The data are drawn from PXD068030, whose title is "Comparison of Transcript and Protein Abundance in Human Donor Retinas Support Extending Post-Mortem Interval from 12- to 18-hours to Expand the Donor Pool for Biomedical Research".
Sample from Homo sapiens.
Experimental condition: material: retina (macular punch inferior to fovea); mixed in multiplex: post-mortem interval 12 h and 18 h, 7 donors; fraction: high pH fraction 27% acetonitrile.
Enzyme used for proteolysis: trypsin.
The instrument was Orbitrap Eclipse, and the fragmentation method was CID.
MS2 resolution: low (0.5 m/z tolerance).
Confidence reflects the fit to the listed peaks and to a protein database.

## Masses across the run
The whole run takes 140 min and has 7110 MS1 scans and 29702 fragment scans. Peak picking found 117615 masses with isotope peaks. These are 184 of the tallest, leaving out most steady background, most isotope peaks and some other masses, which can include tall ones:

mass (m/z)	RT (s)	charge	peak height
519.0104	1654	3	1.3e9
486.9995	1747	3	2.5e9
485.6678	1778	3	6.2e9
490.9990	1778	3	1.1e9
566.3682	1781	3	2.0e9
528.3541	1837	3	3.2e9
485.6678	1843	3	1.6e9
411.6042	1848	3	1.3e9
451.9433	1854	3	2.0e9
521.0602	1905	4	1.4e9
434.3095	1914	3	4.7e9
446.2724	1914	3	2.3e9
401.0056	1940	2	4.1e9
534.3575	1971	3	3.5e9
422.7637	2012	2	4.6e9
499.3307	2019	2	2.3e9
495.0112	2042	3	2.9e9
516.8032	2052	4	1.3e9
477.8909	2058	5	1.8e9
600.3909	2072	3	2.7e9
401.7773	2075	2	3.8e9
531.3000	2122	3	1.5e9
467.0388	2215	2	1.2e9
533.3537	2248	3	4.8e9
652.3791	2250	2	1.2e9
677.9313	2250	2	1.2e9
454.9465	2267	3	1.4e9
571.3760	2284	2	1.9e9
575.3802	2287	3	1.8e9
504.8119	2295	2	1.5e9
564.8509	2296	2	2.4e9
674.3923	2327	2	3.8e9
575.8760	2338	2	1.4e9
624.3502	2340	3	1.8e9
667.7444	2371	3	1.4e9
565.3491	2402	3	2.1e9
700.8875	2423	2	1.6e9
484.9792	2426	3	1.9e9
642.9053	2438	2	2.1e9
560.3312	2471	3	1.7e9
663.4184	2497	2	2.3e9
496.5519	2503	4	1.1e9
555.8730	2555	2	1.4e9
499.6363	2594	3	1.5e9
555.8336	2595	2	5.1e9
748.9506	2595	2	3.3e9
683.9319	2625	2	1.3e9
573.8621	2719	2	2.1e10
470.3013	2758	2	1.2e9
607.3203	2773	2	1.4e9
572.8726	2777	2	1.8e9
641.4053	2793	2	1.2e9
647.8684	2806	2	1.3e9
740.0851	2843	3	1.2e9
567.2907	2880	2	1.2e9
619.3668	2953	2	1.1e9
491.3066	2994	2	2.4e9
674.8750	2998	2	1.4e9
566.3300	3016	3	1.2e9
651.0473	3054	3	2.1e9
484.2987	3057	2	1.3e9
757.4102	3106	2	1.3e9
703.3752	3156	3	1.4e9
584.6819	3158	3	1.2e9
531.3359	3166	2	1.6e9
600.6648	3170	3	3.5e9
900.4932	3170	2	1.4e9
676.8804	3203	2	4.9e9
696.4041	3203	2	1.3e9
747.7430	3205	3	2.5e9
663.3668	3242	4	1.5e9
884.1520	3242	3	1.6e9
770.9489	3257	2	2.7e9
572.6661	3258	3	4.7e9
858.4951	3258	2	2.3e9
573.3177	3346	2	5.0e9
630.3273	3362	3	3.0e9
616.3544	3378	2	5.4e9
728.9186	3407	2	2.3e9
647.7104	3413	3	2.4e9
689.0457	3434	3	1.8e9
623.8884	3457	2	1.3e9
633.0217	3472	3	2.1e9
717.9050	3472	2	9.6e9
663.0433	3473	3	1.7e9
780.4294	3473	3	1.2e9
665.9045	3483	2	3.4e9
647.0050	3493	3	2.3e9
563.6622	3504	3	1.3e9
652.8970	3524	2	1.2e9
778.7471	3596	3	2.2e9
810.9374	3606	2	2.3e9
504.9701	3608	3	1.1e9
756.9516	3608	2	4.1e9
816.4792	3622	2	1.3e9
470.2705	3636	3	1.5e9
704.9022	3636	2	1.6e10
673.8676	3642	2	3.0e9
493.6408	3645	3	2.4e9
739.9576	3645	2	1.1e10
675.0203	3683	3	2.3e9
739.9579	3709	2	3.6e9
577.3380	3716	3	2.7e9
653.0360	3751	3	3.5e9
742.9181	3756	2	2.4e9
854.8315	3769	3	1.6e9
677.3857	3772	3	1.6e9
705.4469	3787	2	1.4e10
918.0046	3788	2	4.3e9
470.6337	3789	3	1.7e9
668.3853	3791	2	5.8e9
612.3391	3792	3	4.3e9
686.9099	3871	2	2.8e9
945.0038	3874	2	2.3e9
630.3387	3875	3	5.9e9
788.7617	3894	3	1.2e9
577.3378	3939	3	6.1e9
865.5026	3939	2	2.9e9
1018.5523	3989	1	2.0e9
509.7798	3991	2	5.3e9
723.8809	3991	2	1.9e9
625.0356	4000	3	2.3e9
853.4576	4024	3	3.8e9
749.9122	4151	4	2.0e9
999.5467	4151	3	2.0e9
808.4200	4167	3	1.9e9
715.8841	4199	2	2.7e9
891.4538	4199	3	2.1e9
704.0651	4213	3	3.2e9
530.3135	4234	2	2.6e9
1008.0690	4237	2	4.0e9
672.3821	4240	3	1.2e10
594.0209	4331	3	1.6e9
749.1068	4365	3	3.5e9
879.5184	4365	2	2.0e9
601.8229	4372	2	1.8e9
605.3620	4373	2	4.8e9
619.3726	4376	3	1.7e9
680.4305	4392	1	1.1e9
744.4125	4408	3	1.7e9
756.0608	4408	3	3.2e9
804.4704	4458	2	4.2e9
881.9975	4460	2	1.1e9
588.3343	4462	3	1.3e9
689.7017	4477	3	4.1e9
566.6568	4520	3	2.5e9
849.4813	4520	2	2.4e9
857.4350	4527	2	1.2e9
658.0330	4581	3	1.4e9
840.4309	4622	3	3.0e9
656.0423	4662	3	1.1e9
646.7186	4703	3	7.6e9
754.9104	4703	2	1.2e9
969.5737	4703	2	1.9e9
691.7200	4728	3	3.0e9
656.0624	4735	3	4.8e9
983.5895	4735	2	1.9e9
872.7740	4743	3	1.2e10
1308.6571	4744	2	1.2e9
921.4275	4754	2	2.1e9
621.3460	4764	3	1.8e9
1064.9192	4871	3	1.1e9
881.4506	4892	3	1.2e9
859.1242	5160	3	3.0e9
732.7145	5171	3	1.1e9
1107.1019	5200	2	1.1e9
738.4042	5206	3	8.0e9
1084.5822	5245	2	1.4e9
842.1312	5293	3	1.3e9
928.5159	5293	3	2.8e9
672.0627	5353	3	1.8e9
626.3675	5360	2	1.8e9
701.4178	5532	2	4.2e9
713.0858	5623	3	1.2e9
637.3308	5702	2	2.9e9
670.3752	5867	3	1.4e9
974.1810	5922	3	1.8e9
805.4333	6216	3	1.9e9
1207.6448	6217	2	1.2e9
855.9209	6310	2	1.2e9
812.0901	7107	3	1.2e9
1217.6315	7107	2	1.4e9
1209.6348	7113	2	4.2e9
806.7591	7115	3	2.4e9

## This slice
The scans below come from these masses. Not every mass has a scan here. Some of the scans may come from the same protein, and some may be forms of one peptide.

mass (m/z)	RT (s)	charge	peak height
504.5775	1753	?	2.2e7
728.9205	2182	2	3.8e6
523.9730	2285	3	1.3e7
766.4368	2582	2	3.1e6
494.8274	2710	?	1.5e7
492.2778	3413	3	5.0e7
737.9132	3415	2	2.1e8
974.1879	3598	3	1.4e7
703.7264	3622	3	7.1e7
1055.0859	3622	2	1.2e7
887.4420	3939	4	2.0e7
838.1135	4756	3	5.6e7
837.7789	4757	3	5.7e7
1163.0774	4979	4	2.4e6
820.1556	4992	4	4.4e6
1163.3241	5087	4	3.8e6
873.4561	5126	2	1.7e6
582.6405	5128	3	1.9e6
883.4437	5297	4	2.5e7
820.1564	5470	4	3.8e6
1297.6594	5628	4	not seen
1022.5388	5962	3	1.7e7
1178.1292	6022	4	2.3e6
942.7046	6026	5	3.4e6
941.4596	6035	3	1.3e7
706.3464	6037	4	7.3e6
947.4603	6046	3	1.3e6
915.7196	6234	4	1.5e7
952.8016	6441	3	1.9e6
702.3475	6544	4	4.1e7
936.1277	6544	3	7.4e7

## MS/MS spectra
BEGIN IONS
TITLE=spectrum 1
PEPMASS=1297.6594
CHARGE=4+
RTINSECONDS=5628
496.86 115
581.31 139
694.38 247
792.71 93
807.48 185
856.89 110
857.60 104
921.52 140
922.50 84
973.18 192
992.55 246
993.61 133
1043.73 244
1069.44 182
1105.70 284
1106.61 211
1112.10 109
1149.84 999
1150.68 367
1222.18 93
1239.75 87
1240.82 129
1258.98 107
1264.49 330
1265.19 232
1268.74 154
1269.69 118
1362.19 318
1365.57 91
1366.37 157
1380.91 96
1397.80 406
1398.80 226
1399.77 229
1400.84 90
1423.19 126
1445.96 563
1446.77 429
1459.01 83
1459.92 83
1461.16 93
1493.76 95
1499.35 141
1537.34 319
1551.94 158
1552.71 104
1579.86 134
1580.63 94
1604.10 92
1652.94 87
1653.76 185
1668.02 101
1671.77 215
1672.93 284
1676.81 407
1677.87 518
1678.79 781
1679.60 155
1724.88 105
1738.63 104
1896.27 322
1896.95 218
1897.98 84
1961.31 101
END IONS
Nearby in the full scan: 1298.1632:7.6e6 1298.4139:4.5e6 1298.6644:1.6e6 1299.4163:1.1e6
Match: [+304.2071]-FEIINAIYEPTEEEC[+57.0215]EWK[+304.2071]PDEEDEISEELK[+304.2071]EK[+304.2071] - 0.99
From: Nucleosome assembly protein 1-like 1 (NAP1L1, P55209)
Annotation:
581.31  b2
694.38  b3
792.71  y8++
807.48  b4
921.52  b5
922.50  b5 isotope
973.18  y16+++
992.55  b6
993.61  b6 isotope
1043.73  y12++
1069.44  y18+++
1105.70  b7
1106.61  b7 isotope
1149.84  y14++
1240.82  a8
1264.49  y23+++
1268.74  b8
1269.69  b8 isotope
1397.80  b9
1398.80  b9 isotope
1423.19  y27+++
1445.96  b18++
1459.01  y16++
1461.16  y28+++
1551.94  b20++
1579.86  b31+++ or y31+++
1668.02  y19++
1671.77  b22-H2O++
1724.88  b12
1738.63  b23++
1896.27  y23++

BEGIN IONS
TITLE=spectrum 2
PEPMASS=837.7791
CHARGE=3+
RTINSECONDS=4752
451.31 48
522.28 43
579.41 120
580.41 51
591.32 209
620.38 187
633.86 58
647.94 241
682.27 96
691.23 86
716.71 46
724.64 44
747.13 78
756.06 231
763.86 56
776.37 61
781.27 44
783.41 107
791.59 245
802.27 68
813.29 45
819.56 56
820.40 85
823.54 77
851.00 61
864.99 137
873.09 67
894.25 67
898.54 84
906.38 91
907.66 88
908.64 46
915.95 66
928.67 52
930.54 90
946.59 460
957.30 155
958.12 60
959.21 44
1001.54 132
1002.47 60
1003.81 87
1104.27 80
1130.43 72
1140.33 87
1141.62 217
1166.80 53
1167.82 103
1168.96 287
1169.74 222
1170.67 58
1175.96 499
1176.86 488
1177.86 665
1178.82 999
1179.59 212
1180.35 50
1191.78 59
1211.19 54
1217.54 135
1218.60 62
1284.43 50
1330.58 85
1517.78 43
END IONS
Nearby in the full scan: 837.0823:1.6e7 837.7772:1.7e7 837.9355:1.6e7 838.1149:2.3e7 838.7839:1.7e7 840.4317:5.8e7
Match: [+304.2071]-SLDK[+304.2071]EISEAFTSTGFDR - 0.99
From: Bcl-2-like protein 13 (BCL2L13, Q9BXK5)
Annotation:
591.32  b5++
620.38  b3
647.94  b6++
682.27  y6
747.13  b8-H2O++
756.06  b8++
783.41  y7
791.59  b9++
864.99  b10++
930.54  y8
946.59  y14++
1001.54  y9
1002.47  y9 isotope
1130.43  y10
1168.96  b16++
1217.54  y11
1218.60  y11 isotope
1330.58  y12

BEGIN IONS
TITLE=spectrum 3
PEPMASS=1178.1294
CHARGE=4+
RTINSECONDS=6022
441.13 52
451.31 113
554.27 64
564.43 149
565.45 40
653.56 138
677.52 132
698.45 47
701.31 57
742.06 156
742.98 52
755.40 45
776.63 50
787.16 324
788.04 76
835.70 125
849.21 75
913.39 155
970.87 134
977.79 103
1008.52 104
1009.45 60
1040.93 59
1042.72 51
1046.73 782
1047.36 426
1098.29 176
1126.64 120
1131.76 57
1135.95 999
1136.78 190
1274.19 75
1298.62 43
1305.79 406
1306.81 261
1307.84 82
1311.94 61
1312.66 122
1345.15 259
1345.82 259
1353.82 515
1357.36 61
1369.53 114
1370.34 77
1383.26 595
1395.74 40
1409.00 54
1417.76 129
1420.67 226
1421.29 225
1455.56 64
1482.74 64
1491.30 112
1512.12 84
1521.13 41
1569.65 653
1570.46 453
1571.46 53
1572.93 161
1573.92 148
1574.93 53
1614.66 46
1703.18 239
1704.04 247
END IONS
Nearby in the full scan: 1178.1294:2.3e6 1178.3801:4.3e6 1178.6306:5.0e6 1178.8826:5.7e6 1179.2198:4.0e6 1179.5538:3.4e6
Match: [+304.2071]-FLELGK[+304.2071]EEDFHPELESLDGDLDPGLPSTEDVILK[+304.2071] - 0.90
From: ARF GTPase-activating protein GIT1 (GIT1, Q9Y2X7)
Annotation:
451.31  y1
564.43  y2
653.56  y9++
677.52  y3
776.63  y4
787.16  y12++
835.70  b9++
913.39  b18+++
970.87  b20+++
977.79  b11++
1008.52  b21+++ or y25-H2O+++
1046.73  b22+++
1098.29  b24+++
1135.95  b25+++
1305.79  y9
1306.81  y9 isotope
1311.94  b17++
1345.15  b31+++
1369.53  b18++
1409.00  b7-NH3
1420.67  b33+++
1455.56  b20++
1512.12  b21++ or y25-H2O++
1521.13  y25++
1569.65  b22++
1572.93  y12
1573.92  y12 isotope
1703.18  b25++

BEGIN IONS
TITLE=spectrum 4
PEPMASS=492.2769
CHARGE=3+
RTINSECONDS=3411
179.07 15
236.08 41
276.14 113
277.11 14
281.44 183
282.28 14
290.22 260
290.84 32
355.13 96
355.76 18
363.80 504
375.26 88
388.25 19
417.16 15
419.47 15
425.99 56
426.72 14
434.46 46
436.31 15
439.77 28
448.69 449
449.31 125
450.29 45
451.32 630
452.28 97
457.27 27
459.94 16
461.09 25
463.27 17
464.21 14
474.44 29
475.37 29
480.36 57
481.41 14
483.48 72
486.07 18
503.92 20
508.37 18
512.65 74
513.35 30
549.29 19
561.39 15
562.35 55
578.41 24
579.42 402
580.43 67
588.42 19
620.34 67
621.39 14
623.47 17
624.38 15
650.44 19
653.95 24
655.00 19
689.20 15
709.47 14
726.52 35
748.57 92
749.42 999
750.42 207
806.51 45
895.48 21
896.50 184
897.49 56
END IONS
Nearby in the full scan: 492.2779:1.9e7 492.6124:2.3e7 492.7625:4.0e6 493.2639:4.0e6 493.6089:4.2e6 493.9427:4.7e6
Match: [+304.2071]-FPAEM[+15.9949]QK[+304.2071] - 0.98
From: Protein phosphatase 1 regulatory subunit 36 (PPP1R36, Q96LQ0)
Annotation:
290.22  y2++
363.80  y3++
375.26  b4++
439.77  b5-H2O++
448.69  b5++
451.32  y1
562.35  y2-NH3
579.42  y2
580.43  y2 isotope
620.34  b3
621.39  b3 isotope
726.52  y3
749.42  b4
750.42  b4 isotope
896.50  b5
897.49  b5 isotope

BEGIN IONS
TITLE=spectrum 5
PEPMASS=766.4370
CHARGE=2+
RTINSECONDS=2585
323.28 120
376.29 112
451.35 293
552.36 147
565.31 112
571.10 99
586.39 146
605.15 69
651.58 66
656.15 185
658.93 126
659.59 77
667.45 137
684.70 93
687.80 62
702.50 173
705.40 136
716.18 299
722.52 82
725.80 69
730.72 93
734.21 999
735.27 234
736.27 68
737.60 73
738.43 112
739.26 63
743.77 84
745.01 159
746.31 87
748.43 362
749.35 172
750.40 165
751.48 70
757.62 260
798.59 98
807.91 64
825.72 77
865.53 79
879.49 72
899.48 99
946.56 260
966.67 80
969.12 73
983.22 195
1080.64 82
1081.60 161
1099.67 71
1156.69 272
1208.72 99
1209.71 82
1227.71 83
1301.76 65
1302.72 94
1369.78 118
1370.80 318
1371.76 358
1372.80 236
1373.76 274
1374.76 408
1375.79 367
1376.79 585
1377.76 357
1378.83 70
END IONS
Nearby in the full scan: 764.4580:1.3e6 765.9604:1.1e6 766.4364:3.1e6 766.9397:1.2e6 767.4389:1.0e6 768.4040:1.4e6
Match: [+304.2071]-AGSLTMSEK[+304.2071] - 0.99
From: UTP--glucose-1-phosphate uridylyltransferase (UGP2, Q16851)
Annotation:
376.29  b1
451.35  y1
667.45  y3
734.21  b5
735.27  b5 isotope
757.62  p-H2O++
798.59  y4
865.53  b6
899.48  y5
1081.60  b8
1099.67  y7
1156.69  y8

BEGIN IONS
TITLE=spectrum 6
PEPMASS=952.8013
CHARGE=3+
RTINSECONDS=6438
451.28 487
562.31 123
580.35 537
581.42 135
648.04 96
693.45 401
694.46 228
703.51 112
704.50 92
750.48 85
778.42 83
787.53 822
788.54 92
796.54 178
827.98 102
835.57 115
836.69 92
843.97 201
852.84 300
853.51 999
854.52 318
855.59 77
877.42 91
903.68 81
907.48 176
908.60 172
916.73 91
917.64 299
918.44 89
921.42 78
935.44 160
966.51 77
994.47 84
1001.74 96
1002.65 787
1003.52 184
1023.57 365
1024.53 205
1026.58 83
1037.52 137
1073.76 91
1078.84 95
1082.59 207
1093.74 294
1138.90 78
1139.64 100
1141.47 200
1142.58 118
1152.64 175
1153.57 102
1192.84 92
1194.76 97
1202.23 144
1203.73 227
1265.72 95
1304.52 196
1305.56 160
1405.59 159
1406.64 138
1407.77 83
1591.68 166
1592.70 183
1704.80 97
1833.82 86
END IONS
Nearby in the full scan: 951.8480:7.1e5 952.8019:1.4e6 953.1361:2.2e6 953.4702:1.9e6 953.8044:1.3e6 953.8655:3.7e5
Match: [+304.2071]-GEDDGESFYTWLEGLC[+57.0215]LEK[+304.2071] - 0.99
From: ERO1-like protein beta (ERO1B, Q86YB8)
Annotation:
451.28  y1
562.31  y2-H2O
580.35  y2
581.42  y2 isotope
693.45  y3
694.46  y3 isotope
703.51  b10++
778.42  b5
787.53  b11-H2O++
796.54  b11++
843.97  b12-H2O++
852.84  b12++
853.51  y4
854.52  y4 isotope
907.48  b6
917.64  b13++
994.47  b7
1002.65  b15++
1023.57  y6
1024.53  y6 isotope
1082.59  b16++
1138.90  b17++
1141.47  b8
1142.58  b8 isotope
1152.64  y7
1153.57  y7 isotope
1194.76  b18-H2O++
1203.73  b18++
1265.72  y8
1304.52  b9
1305.56  b9 isotope
1405.59  b10
1406.64  b10 isotope
1591.68  b11
1592.70  b11 isotope
1704.80  b12
1833.82  b13

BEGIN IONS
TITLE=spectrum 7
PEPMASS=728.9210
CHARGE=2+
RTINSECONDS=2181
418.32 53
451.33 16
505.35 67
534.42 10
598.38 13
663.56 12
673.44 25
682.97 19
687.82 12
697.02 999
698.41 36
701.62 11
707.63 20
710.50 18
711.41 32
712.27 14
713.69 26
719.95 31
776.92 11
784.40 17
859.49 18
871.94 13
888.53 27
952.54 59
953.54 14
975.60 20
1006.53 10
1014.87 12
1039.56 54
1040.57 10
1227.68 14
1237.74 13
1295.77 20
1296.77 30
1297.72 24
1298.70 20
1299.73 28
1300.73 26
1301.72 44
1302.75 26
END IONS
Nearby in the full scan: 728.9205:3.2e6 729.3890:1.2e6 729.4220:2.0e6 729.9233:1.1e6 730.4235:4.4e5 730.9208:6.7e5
Match: [+304.2071]-LSPAGEM[+15.9949]K[+304.2071] - 0.99
From: Bcl-2-like protein 13 (BCL2L13, Q9BXK5)
Annotation:
418.32  b1
451.33  y1
505.35  b2
598.38  y2
673.44  b4
719.95  p-H2O++
859.49  b6
952.54  y6
953.54  y6 isotope
1006.53  b7
1039.56  y7
1040.57  y7 isotope

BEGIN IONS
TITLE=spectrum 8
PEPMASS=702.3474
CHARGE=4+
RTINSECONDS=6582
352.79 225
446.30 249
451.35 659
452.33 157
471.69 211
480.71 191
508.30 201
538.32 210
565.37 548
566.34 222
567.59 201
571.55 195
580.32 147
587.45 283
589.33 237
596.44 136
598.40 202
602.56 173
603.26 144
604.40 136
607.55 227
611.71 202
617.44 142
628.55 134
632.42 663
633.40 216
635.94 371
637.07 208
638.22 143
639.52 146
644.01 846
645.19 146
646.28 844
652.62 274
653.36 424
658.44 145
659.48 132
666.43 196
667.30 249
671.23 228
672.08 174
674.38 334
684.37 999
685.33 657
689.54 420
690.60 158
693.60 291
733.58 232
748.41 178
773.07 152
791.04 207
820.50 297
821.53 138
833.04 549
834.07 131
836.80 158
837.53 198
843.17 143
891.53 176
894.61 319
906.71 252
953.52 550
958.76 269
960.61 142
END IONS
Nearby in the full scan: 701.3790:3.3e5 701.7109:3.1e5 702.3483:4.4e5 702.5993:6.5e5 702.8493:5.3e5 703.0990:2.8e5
Match: [+304.2071]-DVLGMAQDEMAQAFEDWNK[+304.2071] - 0.99
From: 6-phosphogluconate dehydrogenase, decarboxylating (PGD, P52209)
Annotation:
451.35  y1
452.33  y1 isotope
565.37  y2
566.34  y2 isotope
632.42  b3 or b9++
689.54  b4
690.60  b4 isotope
733.58  b11++
820.50  b5
821.53  b5 isotope
833.04  b13++
891.53  b6
894.61  y12++
906.71  b14++
958.76  y13++

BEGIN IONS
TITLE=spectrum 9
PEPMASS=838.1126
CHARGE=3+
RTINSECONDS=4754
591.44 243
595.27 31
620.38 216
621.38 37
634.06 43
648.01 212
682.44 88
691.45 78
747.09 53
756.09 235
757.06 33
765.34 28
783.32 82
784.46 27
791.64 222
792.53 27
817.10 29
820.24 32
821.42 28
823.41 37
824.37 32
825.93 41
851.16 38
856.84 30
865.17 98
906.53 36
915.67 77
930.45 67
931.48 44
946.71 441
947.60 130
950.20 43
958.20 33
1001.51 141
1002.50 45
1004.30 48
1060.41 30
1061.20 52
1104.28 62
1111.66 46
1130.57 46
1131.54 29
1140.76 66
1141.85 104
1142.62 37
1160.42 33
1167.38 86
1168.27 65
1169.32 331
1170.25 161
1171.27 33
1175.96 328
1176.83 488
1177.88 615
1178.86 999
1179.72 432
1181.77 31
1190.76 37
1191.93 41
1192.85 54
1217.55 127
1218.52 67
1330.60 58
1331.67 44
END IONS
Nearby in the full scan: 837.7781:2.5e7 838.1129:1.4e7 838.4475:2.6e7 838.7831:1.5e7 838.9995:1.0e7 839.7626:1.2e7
Match: [+304.2071]-SLDK[+304.2071]EISEAFTSTGFDR isolated at M+1 - 0.99
From: Bcl-2-like protein 13 (BCL2L13, Q9BXK5)
Annotation:
591.44  b5++
595.27  y5
620.38  b3
621.38  b3 isotope
648.01  b6++
682.44  y6 or b7-H2O++
691.45  b7++
756.09  b8++
765.34  y7-H2O
783.32  y7
784.46  y7 isotope
791.64  b9++
865.17  b10++
915.67  b11++
930.45  y8
931.48  y8 isotope
946.71  y14++
1001.51  y9
1002.50  y9 isotope
1111.66  b15++
1130.57  y10
1131.54  y10 isotope
1169.32  b16++
1181.77  b5
1217.55  y11
1218.52  y11 isotope
1330.60  y12
1331.67  y12 isotope

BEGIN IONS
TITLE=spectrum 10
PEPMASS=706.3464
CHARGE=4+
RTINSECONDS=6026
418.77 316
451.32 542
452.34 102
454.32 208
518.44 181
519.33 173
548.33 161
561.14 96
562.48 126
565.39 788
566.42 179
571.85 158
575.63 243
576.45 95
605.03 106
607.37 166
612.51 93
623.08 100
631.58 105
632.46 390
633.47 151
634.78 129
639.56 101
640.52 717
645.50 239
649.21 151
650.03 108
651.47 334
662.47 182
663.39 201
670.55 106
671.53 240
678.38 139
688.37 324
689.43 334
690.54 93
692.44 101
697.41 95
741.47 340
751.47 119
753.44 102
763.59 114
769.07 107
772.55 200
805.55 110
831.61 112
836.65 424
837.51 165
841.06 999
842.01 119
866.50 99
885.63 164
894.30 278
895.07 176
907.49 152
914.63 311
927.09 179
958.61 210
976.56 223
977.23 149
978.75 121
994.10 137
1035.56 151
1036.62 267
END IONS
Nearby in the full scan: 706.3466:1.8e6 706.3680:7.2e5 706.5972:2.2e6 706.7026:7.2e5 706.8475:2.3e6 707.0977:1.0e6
Against scan 8, this peptide measures about 16.00 Da heavier. Recurring here: scan 8's b4, y1, y2 and y13++. Shifted by that mass, divided by the ion's charge: scan 8's b6 to 907.49, b11++ to 741.47, b13++ to 841.06, b14++ to 914.63.
Match: [+304.2071]-DVLGM[+15.9949]AQDEMAQAFEDWNK[+304.2071] - 0.99
From: 6-phosphogluconate dehydrogenase, decarboxylating (PGD, P52209)
Annotation:
451.32  y1
452.34  y1 isotope
548.33  y2-NH3
565.39  y2
566.42  y2 isotope
632.46  b3
633.47  b3 isotope
640.52  b9++
671.53  y8++ or b4-H2O
689.43  b4
690.54  b4 isotope
741.47  b11++
751.47  y3
772.55  y10++
805.55  b12++
836.65  y11++ or b5
841.06  b13++
866.50  y4
907.49  b6
914.63  b14++
958.61  y13++
994.10  y14++
1035.56  b7
1036.62  b16++

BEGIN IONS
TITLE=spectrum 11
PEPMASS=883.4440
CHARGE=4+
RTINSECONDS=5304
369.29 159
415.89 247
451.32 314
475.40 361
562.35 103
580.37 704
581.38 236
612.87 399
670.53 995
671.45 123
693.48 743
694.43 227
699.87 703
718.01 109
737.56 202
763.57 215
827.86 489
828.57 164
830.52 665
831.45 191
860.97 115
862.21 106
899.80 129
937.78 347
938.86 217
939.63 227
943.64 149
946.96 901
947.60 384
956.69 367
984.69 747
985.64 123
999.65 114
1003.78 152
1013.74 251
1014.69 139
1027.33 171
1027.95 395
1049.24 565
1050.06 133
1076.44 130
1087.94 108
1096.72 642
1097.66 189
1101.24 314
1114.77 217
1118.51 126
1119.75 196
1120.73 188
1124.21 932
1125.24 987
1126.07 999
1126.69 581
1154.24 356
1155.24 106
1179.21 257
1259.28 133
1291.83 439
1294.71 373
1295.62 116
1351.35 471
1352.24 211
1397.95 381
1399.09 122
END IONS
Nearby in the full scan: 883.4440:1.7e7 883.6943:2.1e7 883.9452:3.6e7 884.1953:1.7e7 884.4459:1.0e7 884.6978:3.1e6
Match: [+304.2071]-K[+304.2071]PDC[+57.0215]DDWESGLNAMEC[+57.0215]ALHLEK[+304.2071] - 0.99
From: Ferritin heavy chain (FTH1, P02794)
Annotation:
369.29  b1++
415.89  y4++
451.32  y1
475.40  b3++
562.35  y2-H2O
580.37  y2
581.38  y2 isotope
612.87  b5++
670.53  b6++
693.48  y3
694.43  y3 isotope
718.01  y9++
737.56  b1
763.57  b7++
827.86  b8++
830.52  y4
831.45  y4 isotope
899.80  b10++ or y20+++
943.64  y5
946.96  b19+++
956.69  b11++
984.69  b20+++
1003.78  y15++
1013.74  b12++
1049.24  b13++
1096.72  y16++
1114.77  b14++
1154.24  y17++
1179.21  b15++
1259.28  b16++
1291.83  y19++
1294.71  b17++
1351.35  b18++
1397.95  y21++

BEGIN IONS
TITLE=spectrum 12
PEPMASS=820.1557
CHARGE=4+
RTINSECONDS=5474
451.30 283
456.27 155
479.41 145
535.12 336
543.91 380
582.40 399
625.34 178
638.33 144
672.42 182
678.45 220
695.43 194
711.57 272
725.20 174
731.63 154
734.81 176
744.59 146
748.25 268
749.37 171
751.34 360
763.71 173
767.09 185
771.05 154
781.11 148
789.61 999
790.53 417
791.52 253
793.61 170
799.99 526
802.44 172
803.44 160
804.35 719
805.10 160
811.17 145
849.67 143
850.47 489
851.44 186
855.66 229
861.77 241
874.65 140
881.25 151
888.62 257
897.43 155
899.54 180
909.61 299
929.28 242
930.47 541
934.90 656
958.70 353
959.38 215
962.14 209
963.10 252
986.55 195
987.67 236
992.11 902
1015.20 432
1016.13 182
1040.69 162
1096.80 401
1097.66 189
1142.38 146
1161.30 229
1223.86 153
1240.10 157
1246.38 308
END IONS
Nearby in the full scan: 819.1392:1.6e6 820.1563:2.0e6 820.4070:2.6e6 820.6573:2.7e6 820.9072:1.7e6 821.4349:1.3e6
Match: [+304.2071]-MVHN[+0.9840]GIEYGDM[+15.9949]QLIC[+57.0215]EAYHLMK[+304.2071] - 0.95
From: 6-phosphogluconate dehydrogenase, decarboxylating (PGD, P52209)
Annotation:
451.30  y1
479.41  b6++
535.12  b2
543.91  b7++
582.40  y2
625.34  b8++
672.42  b3
678.45  y3-NH3 or y8++
695.43  y3
711.57  b10++
731.63  y15+++
855.66  y11++
929.28  y12++
962.14  b14++
986.55  y13++
1015.20  y14++
1096.80  y15++
1142.38  b17++
1161.30  y16++
1223.86  b18++
1246.38  y18++

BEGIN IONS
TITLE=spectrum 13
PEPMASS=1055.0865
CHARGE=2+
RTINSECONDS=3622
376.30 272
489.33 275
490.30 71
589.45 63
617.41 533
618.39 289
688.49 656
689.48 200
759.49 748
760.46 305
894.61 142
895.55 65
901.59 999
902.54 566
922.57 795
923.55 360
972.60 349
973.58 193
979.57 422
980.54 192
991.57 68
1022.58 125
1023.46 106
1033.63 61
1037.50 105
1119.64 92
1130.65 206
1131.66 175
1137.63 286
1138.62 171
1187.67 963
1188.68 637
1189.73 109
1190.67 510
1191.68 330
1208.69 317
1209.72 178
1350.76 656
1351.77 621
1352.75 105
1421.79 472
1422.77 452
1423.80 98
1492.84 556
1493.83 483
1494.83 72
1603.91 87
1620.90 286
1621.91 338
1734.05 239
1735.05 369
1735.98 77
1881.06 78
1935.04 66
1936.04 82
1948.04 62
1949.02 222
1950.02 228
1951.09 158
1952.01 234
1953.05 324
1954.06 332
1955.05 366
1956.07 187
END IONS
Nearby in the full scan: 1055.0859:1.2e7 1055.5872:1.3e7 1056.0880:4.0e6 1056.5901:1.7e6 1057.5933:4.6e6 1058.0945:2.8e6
Match: [+304.2071]-ALQAAYGASAPSVTSAALR - 0.99
From: Aflatoxin B1 aldehyde reductase member 2 (AKR7A2, O43488)
Annotation:
376.30  b1
489.33  b2
490.30  b2 isotope
589.45  a3
617.41  b3
618.39  y6
688.49  b4
689.48  b4 isotope
759.49  b5
760.46  b5 isotope
894.61  a6
901.59  y9
902.54  y9 isotope
922.57  b6
923.55  b6 isotope
972.60  y10
973.58  y10 isotope
979.57  b7
980.54  b7 isotope
1022.58  a8
1033.63  b8-NH3
1119.64  b9-H2O
1130.65  y12
1131.66  y12 isotope
1137.63  b9
1138.62  b9 isotope
1187.67  y13
1188.68  y13 isotope
1190.67  b10-H2O
1191.68  b10-H2O isotope
1208.69  b10
1209.72  b10 isotope
1350.76  y14
1351.77  y14 isotope
1421.79  y15
1422.77  y15 isotope
1492.84  y16
1493.83  y16 isotope
1603.91  y17-NH3
1620.90  y17
1621.91  y17 isotope
1734.05  y18
1935.04  b18
1936.04  b18 isotope

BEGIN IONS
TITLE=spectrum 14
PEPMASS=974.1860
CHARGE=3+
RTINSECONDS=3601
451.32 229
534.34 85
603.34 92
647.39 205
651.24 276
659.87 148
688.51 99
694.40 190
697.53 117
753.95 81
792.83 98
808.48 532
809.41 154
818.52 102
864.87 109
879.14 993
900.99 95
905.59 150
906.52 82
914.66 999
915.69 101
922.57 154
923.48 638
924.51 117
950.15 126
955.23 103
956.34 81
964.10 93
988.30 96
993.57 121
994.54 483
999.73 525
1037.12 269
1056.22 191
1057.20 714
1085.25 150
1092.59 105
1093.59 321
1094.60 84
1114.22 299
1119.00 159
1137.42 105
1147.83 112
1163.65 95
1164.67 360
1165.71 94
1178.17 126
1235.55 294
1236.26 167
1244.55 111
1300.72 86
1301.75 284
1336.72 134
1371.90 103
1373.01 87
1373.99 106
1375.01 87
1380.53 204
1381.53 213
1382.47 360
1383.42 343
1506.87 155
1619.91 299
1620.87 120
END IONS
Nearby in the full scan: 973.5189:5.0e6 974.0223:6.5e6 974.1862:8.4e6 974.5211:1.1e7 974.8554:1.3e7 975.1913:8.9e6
Match: [+304.2071]-QTIGNSC[+57.0215]GTIGLIHAVAN[+0.9840]NQDK[+304.2071] - 0.65 / [+304.2071]-QTIGNSC[+57.0215]GTIGLIHAVANN[+0.9840]QDK[+304.2071] - 0.35
Positional isomers that this scan does not fully resolve.
From: Ubiquitin carboxyl-terminal hydrolase isozyme L1 (UCHL1, P09936)
Annotation (top candidate):
451.32  y1
534.34  b2
647.39  b3
688.51  b11-H2O++
694.40  y3
697.53  b11++
753.95  b12++
792.83  y12++
808.48  y4
809.41  y4 isotope
818.52  b5
879.14  b14++
905.59  b6 or b15-H2O++
914.66  b15++
923.48  y5
924.51  y5 isotope
955.23  b16-H2O++
964.10  b16++
994.54  y6
999.73  b17++
1057.20  b18++
1093.59  y7
1114.22  b19++
1164.67  y8
1165.71  y8 isotope
1178.17  b20++
1244.55  y21++
1301.75  y9
1336.72  b10
1506.87  b12
1619.91  b13
1620.87  b13 isotope

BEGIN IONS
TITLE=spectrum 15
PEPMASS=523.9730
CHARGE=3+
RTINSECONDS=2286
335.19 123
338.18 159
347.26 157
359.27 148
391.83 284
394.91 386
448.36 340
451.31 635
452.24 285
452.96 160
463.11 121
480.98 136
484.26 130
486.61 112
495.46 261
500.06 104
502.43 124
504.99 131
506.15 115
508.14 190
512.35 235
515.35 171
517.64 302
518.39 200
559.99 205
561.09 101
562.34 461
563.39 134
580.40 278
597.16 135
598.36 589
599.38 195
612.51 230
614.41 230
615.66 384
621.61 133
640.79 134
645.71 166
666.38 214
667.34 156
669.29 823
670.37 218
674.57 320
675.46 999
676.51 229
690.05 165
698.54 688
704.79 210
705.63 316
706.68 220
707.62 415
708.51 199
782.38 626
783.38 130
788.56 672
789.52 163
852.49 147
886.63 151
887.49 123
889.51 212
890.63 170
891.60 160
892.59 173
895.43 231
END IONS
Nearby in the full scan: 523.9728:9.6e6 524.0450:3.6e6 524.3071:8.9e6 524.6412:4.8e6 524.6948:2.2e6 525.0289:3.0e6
Match: [+304.2071]-GTVIIIANHGDR - 0.99
From: UTP--glucose-1-phosphate uridylyltransferase (UGP2, Q16851)
Annotation:
335.19  y6++
347.26  y3
391.83  y7++
448.36  y8++
451.31  b6++
484.26  y4
504.99  y9++
562.34  b3
563.39  b3 isotope
598.36  y5
599.38  y5 isotope
612.51  b9++
640.79  b10++
669.29  y6
670.37  y6 isotope
675.46  b4
676.51  b4 isotope
698.54  b11++
782.38  y7
783.38  y7 isotope
788.56  b5
789.52  b5 isotope
895.43  y8

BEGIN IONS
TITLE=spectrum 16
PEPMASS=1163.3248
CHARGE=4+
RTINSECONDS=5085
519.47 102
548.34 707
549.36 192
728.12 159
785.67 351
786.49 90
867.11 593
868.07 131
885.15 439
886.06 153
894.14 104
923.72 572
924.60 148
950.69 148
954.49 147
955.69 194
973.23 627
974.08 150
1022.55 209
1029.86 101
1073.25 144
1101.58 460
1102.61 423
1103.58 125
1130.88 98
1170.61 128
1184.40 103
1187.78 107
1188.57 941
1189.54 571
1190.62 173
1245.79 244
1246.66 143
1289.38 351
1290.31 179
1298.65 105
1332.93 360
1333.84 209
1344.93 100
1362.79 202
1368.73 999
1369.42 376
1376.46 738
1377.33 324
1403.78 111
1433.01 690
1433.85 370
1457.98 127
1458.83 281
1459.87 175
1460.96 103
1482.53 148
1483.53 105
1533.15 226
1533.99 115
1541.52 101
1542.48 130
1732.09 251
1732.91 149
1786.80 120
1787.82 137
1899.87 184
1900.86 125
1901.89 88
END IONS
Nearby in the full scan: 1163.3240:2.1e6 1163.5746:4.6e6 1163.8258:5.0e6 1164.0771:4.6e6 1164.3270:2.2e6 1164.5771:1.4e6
Match: [+304.2071]-INC[+57.0215]FDFSPN[+0.9840]GETVISSSDDDSIVLYDC[+57.0215]QEGK[+304.2071]PK[+304.2071] - 0.85
From: WD repeat-containing protein 82 (WDR82, Q6UXN9)
Annotation:
519.47  y4++
548.34  y2
549.36  y2 isotope
728.12  y7++
785.67  y8++
867.11  y9++
894.14  b13++
923.72  y10++
950.69  b14++
954.49  b5
955.69  y20+++
973.23  y11++
1022.55  y22+++
1029.86  y12++
1073.25  y13++
1101.58  b6
1130.88  y14++
1170.61  b7-H2O
1188.57  b7
1189.54  b7 isotope
1245.79  y16++
1289.38  y17++
1332.93  y18++
1376.46  y19++
1433.01  y20++
1482.53  y21++
1533.15  y22++
1541.52  b25++
1732.09  y26++
1786.80  b13
1787.82  b13 isotope
1899.87  b14
1900.86  b14 isotope

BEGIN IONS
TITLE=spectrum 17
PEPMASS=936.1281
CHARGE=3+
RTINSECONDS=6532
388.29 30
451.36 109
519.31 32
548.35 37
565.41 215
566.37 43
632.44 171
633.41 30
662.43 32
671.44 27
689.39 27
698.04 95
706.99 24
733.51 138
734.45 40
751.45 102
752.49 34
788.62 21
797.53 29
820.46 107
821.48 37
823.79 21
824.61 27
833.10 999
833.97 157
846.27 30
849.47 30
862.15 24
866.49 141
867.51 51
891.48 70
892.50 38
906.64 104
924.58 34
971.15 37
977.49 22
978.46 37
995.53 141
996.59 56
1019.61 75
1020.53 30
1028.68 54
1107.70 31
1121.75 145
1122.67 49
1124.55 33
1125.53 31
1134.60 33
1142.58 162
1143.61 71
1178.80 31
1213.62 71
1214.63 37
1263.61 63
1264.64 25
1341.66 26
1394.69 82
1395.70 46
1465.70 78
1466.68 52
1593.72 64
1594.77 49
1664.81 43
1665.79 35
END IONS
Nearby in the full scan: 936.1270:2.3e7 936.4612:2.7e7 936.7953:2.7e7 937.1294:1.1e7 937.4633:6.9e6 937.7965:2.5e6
Same neutral mass as scan 8, in a different charge state. Shared peaks include that scan's b4, b5, b6, b13++, b14++, y1 and y2.
Match: [+304.2071]-DVLGMAQDEMAQAFEDWNK[+304.2071] - 0.99
From: 6-phosphogluconate dehydrogenase, decarboxylating (PGD, P52209)
Annotation:
451.36  y1
519.31  b2
548.35  y2-NH3
565.41  y2
566.37  y2 isotope
632.44  b3
633.41  b3 isotope
689.39  b4
698.04  b10++ or y9-H2O++
706.99  y9++
733.51  b11++ or y3-H2O
751.45  y3
752.49  y3 isotope
797.53  b12++
820.46  b5
821.48  b5 isotope
833.10  b13++
849.47  y4-NH3
866.49  y4
867.51  y4 isotope
891.48  b6
892.50  b6 isotope
906.64  b14++
971.15  b15++
977.49  y5-H2O
978.46  y5-NH3
995.53  y5
996.59  y5 isotope
1019.61  b7
1020.53  b7 isotope
1028.68  b16++
1121.75  b17++
1124.55  y6-H2O
1134.60  b8
1142.58  y6
1143.61  y6 isotope
1213.62  y7
1214.63  y7 isotope
1263.61  b9
1264.64  b9 isotope
1341.66  y8
1394.69  b10
1465.70  b11
1466.68  b11 isotope
1593.72  b12
1594.77  b12 isotope
1664.81  b13
1665.79  b13 isotope

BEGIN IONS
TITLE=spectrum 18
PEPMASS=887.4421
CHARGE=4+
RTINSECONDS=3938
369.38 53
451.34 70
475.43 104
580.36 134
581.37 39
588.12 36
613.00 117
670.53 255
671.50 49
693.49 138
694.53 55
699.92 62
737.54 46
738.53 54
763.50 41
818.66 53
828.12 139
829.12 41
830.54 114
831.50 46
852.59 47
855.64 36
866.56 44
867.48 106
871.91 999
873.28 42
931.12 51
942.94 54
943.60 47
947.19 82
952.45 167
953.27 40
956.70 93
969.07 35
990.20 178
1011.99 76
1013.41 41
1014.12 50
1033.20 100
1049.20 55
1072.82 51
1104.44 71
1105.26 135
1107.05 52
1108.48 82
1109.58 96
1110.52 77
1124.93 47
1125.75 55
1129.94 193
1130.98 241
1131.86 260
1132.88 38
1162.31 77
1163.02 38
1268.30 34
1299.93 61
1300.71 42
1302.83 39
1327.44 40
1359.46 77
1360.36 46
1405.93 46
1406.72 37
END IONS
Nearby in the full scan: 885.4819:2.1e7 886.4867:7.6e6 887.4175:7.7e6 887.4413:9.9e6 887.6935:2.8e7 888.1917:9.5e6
Relative to scan 11, the neutral mass is about 15.99 Da heavier. Recurring here: scan 11's b11++, b12++, b13++, y1, y2, y3, y4 and y5. Shifted by that mass, divided by the ion's charge: scan 11's b17++ to 1302.83, b19+++ to 952.45, b20+++ to 990.20, y17++ to 1162.31, y21++ to 1405.93.
Match: [+304.2071]-K[+304.2071]PDC[+57.0215]DDWESGLNAM[+15.9949]EC[+57.0215]ALHLEK[+304.2071] - 0.99
From: Ferritin heavy chain (FTH1, P02794)
Annotation:
369.38  b1++
451.34  y1
475.43  b3++
580.36  y2
581.37  y2 isotope
613.00  b5++
670.53  b6++
693.49  y3
694.53  y3 isotope
737.54  b1
763.50  b7++
818.66  y11++
828.12  b8++
830.54  y4
831.50  y4 isotope
871.91  b9++
943.60  y5
947.19  y14++
952.45  b19+++
956.70  b11++
990.20  b20+++
1013.41  b12++
1033.20  b21+++
1049.20  b13++
1109.58  b4
1110.52  b4 isotope
1162.31  y17++
1302.83  b17++
1405.93  y21++

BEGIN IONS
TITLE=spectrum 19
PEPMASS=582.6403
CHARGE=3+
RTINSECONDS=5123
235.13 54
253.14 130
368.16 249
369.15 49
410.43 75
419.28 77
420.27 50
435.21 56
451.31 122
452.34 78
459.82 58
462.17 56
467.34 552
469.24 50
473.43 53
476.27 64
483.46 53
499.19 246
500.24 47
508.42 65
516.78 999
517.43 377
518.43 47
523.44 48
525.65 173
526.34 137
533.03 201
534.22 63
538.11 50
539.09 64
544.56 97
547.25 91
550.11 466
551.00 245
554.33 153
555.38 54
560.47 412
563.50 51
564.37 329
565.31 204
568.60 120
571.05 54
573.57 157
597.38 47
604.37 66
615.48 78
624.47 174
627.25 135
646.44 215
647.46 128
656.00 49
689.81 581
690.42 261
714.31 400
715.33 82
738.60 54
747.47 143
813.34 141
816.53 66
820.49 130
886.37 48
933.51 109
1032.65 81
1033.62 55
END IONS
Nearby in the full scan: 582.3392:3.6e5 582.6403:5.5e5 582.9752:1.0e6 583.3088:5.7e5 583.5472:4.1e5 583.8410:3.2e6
Match: [+304.2071]-SIVTDLVSQMDPH - 0.90
From: Dynamin-like GTPase OPA1, mitochondrial (OPA1, O60313)
Annotation:
235.13  y2-H2O
253.14  y2
368.16  y3
369.15  y3 isotope
467.34  b6++
499.19  y4
500.24  y4 isotope
516.78  b7++
560.47  b8++
604.37  b3
615.48  b9-H2O++
624.47  b9++
627.25  y5
689.81  b10++
714.31  y6
715.33  y6 isotope
747.47  b11++
813.34  y7
820.49  b5
933.51  b6
1032.65  b7
1033.62  b7 isotope

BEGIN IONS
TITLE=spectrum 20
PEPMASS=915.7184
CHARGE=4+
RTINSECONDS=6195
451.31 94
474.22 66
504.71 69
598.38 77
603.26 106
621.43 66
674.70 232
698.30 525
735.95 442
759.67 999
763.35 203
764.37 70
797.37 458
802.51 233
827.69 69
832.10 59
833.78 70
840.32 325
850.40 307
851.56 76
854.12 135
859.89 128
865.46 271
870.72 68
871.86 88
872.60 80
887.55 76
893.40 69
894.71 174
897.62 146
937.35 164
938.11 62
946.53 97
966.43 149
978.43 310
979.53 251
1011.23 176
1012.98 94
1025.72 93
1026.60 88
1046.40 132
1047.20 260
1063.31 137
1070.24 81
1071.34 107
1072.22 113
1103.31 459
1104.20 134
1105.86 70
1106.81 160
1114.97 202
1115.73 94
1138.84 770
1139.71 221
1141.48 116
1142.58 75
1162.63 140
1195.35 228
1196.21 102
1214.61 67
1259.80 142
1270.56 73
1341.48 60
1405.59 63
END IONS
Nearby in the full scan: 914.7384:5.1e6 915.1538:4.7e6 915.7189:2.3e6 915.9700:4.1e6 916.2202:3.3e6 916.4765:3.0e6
Match: [+304.2071]-VLGAHILGPGAGEMVNEAALALEYGASC[+57.0215]EDIAR isolated at M+1 - 0.90
From: Dihydrolipoyl dehydrogenase, mitochondrial (DLD, P09622)
Annotation:
474.22  y4
603.26  y5
674.70  b12++
763.35  y6
764.37  y6 isotope
850.40  y7
851.56  y7 isotope
854.12  b15++
978.43  y9
1011.23  b18++
1046.40  b19++
1103.31  b20++
1138.84  b21++
1141.48  y10
1142.58  y10 isotope
1162.63  b9
1195.35  b22++
1259.80  b23++
1270.56  y11
1341.48  b24++
1405.59  b26++

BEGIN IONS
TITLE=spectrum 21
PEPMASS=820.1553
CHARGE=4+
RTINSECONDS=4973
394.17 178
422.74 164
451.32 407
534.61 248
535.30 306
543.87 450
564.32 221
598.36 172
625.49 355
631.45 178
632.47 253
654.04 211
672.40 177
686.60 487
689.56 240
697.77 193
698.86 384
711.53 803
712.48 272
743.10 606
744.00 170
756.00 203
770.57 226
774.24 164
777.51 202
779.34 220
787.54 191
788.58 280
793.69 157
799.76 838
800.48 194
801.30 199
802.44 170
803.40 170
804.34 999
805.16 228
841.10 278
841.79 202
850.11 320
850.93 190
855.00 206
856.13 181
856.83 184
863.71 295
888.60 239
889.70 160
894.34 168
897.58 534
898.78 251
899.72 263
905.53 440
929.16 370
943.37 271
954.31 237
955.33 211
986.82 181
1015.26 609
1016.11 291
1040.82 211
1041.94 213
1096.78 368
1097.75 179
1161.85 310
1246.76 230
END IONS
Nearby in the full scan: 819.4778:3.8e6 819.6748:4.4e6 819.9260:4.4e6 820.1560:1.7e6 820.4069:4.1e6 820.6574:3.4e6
Same precursor as scan 12, but 8 min earlier. A modification may sit on another residue here, which would move the fragments between the two sites. Recurring here: that scan's b3, b7++, b8++, y1, y12++, y13++, y14++ and y15++.
Match: [+304.2071]-MVHN[+0.9840]GIEYGDMQLIC[+57.0215]EAYHLM[+15.9949]K[+304.2071] - 0.95
From: 6-phosphogluconate dehydrogenase, decarboxylating (PGD, P52209)
Annotation:
394.17  b4++
422.74  b5++
451.32  y1
535.30  b2
543.87  b7++
598.36  y2
625.49  b8++
654.04  b9++
672.40  b3
686.60  y8++
711.53  y3
712.48  y3 isotope
743.10  y9++
787.54  b4
799.76  y10++
841.10  b12++
894.34  b20+++
897.58  b13++
929.16  y12++
943.37  b21+++
954.31  b14++
986.82  y13++
1015.26  y14++
1096.78  y15++

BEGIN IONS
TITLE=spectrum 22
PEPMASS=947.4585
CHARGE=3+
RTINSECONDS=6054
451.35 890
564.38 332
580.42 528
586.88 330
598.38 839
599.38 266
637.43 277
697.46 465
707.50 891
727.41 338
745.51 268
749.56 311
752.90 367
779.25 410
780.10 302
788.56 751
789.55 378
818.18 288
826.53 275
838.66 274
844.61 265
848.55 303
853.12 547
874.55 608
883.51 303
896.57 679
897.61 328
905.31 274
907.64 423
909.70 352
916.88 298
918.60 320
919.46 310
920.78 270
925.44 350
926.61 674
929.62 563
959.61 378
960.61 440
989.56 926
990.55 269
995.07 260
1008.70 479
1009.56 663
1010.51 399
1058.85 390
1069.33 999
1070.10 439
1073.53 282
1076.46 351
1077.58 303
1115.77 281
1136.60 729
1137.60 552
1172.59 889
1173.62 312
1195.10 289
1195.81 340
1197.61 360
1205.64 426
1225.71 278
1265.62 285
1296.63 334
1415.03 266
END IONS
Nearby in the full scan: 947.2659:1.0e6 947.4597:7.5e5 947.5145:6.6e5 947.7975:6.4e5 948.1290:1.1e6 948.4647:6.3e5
Match: [+304.2071]-DFDTLLYTC[+57.0215]AAEFDFM[+15.9949]EK[+304.2071] - 0.99
From: Protein C-mannosyl-transferase DPY19L1 (DPY19L1, Q2PZI1)
Annotation:
451.35  y1
580.42  y2
637.43  b8++
727.41  y3
752.90  b10++
788.56  b11++
853.12  b12++
874.55  y4
896.57  b5
897.61  b5 isotope
916.88  y12++
926.61  b13++
989.56  y5
990.55  y5 isotope
1009.56  b6
1010.51  b6 isotope
1136.60  y6
1172.59  b7
1173.62  b7 isotope
1195.81  b17++
1265.62  y7

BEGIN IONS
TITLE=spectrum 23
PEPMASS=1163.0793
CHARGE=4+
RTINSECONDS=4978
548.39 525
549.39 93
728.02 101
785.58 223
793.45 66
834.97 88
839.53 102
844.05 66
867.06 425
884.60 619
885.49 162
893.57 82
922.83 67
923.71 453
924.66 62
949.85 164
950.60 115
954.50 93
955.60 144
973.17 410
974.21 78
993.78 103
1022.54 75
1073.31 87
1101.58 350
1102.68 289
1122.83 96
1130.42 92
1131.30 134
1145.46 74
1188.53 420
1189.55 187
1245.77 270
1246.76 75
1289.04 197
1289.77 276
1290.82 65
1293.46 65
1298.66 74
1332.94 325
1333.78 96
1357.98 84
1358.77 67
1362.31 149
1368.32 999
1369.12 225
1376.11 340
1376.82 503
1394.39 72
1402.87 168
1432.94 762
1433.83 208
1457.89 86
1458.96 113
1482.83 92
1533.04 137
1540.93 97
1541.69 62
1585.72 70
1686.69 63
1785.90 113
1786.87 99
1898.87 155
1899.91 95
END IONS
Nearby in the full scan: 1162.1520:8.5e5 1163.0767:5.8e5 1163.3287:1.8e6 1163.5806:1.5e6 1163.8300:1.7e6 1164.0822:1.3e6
Relative to scan 16, this peptide measures about 0.98 Da lighter. Recurring here: that scan's y16++, y17++, y18++, y19++, y20++, y20+++, y22++ and y22+++.
Match: [+304.2071]-INC[+57.0215]FDFSPNGETVISSSDDDSIVLYDC[+57.0215]QEGK[+304.2071]PK[+304.2071] - 0.99
From: WD repeat-containing protein 82 (WDR82, Q6UXN9)
Annotation:
548.39  y2
549.39  y2 isotope
728.02  y7++
785.58  y8++
793.45  b11++
839.53  b4
844.05  b12++
867.06  y9++
893.57  b13++
923.71  y10++
954.50  b5
955.60  y20+++
973.17  y11++
1022.54  y22+++
1073.31  y13++
1101.58  b6
1102.68  b6 isotope
1188.53  b7
1189.55  b7 isotope
1245.77  y16++
1289.04  y17++
1332.94  y18++
1376.11  y19++
1402.87  b23++
1432.94  y20++
1533.04  y22++
1540.93  b25++
1585.72  b11
1686.69  b12
1785.90  b13
1786.87  b13 isotope
1898.87  b14
1899.91  b14 isotope

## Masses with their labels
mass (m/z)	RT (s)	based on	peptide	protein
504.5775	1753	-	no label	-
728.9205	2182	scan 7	[+304.2071]-LSPAGEM[+15.9949]K[+304.2071]	BCL2L13
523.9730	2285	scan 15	[+304.2071]-GTVIIIANHGDR	UGP2
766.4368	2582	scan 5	[+304.2071]-AGSLTMSEK[+304.2071]	UGP2
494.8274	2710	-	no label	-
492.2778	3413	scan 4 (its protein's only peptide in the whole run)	[+304.2071]-FPAEM[+15.9949]QK[+304.2071]	PPP1R36 (rests on one peptide)
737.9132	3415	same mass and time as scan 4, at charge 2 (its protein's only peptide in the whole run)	[+304.2071]-FPAEM[+15.9949]QK[+304.2071]	PPP1R36 (rests on one peptide)
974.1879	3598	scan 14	[+304.2071]-QTIGNSC[+57.0215]GTIGLIHAVAN[+0.9840]NQDK[+304.2071] (site uncertain)	UCHL1
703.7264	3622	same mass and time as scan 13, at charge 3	[+304.2071]-ALQAAYGASAPSVTSAALR	AKR7A2
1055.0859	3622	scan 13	[+304.2071]-ALQAAYGASAPSVTSAALR	AKR7A2
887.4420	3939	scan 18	[+304.2071]-K[+304.2071]PDC[+57.0215]DDWESGLNAM[+15.9949]EC[+57.0215]ALHLEK[+304.2071]	FTH1
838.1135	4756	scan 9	[+304.2071]-SLDK[+304.2071]EISEAFTSTGFDR isolated at M+1	BCL2L13
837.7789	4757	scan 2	[+304.2071]-SLDK[+304.2071]EISEAFTSTGFDR	BCL2L13
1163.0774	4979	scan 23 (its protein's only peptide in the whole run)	[+304.2071]-INC[+57.0215]FDFSPNGETVISSSDDDSIVLYDC[+57.0215]QEGK[+304.2071]PK[+304.2071]	WDR82 (rests on one peptide)
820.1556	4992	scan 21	[+304.2071]-MVHN[+0.9840]GIEYGDMQLIC[+57.0215]EAYHLM[+15.9949]K[+304.2071]	PGD
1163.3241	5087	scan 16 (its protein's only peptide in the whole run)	[+304.2071]-INC[+57.0215]FDFSPN[+0.9840]GETVISSSDDDSIVLYDC[+57.0215]QEGK[+304.2071]PK[+304.2071]	WDR82 (rests on one peptide)
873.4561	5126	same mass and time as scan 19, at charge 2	[+304.2071]-SIVTDLVSQMDPH	OPA1
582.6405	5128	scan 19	[+304.2071]-SIVTDLVSQMDPH	OPA1
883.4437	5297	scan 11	[+304.2071]-K[+304.2071]PDC[+57.0215]DDWESGLNAMEC[+57.0215]ALHLEK[+304.2071]	FTH1
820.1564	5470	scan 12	[+304.2071]-MVHN[+0.9840]GIEYGDM[+15.9949]QLIC[+57.0215]EAYHLMK[+304.2071]	PGD
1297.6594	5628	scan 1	[+304.2071]-FEIINAIYEPTEEEC[+57.0215]EWK[+304.2071]PDEEDEISEELK[+304.2071]EK[+304.2071]	NAP1L1
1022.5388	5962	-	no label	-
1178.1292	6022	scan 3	[+304.2071]-FLELGK[+304.2071]EEDFHPELESLDGDLDPGLPSTEDVILK[+304.2071]	GIT1
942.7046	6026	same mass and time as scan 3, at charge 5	[+304.2071]-FLELGK[+304.2071]EEDFHPELESLDGDLDPGLPSTEDVILK[+304.2071]	GIT1
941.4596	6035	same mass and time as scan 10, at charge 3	[+304.2071]-DVLGM[+15.9949]AQDEMAQAFEDWNK[+304.2071]	PGD
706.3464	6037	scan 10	[+304.2071]-DVLGM[+15.9949]AQDEMAQAFEDWNK[+304.2071]	PGD
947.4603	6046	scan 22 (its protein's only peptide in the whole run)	[+304.2071]-DFDTLLYTC[+57.0215]AAEFDFM[+15.9949]EK[+304.2071]	DPY19L1 (rests on one peptide)
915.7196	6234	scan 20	[+304.2071]-VLGAHILGPGAGEMVNEAALALEYGASC[+57.0215]EDIAR isolated at M+1	DLD
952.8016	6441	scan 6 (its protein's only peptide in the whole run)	[+304.2071]-GEDDGESFYTWLEGLC[+57.0215]LEK[+304.2071]	ERO1B (rests on one peptide)
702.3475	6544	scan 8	[+304.2071]-DVLGMAQDEMAQAFEDWNK[+304.2071]	PGD
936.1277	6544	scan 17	[+304.2071]-DVLGMAQDEMAQAFEDWNK[+304.2071]	PGD

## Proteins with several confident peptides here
- Scans 2, 7 and 9: 2 peptides of Bcl-2-like protein 13 (BCL2L13, Q9BXK5). These scans cover residues 69-85 and 443-450 of its 485 residues.
- Scans 5 and 15: 2 peptides of UTP--glucose-1-phosphate uridylyltransferase (UGP2, Q16851). These scans cover residues 413-421 and 474-485 of its 508 residues.
- Scans 8, 10, 12, 17 and 21: 2 peptides of 6-phosphogluconate dehydrogenase, decarboxylating (PGD, P52209). These scans cover residues 185-225 of its 483 residues.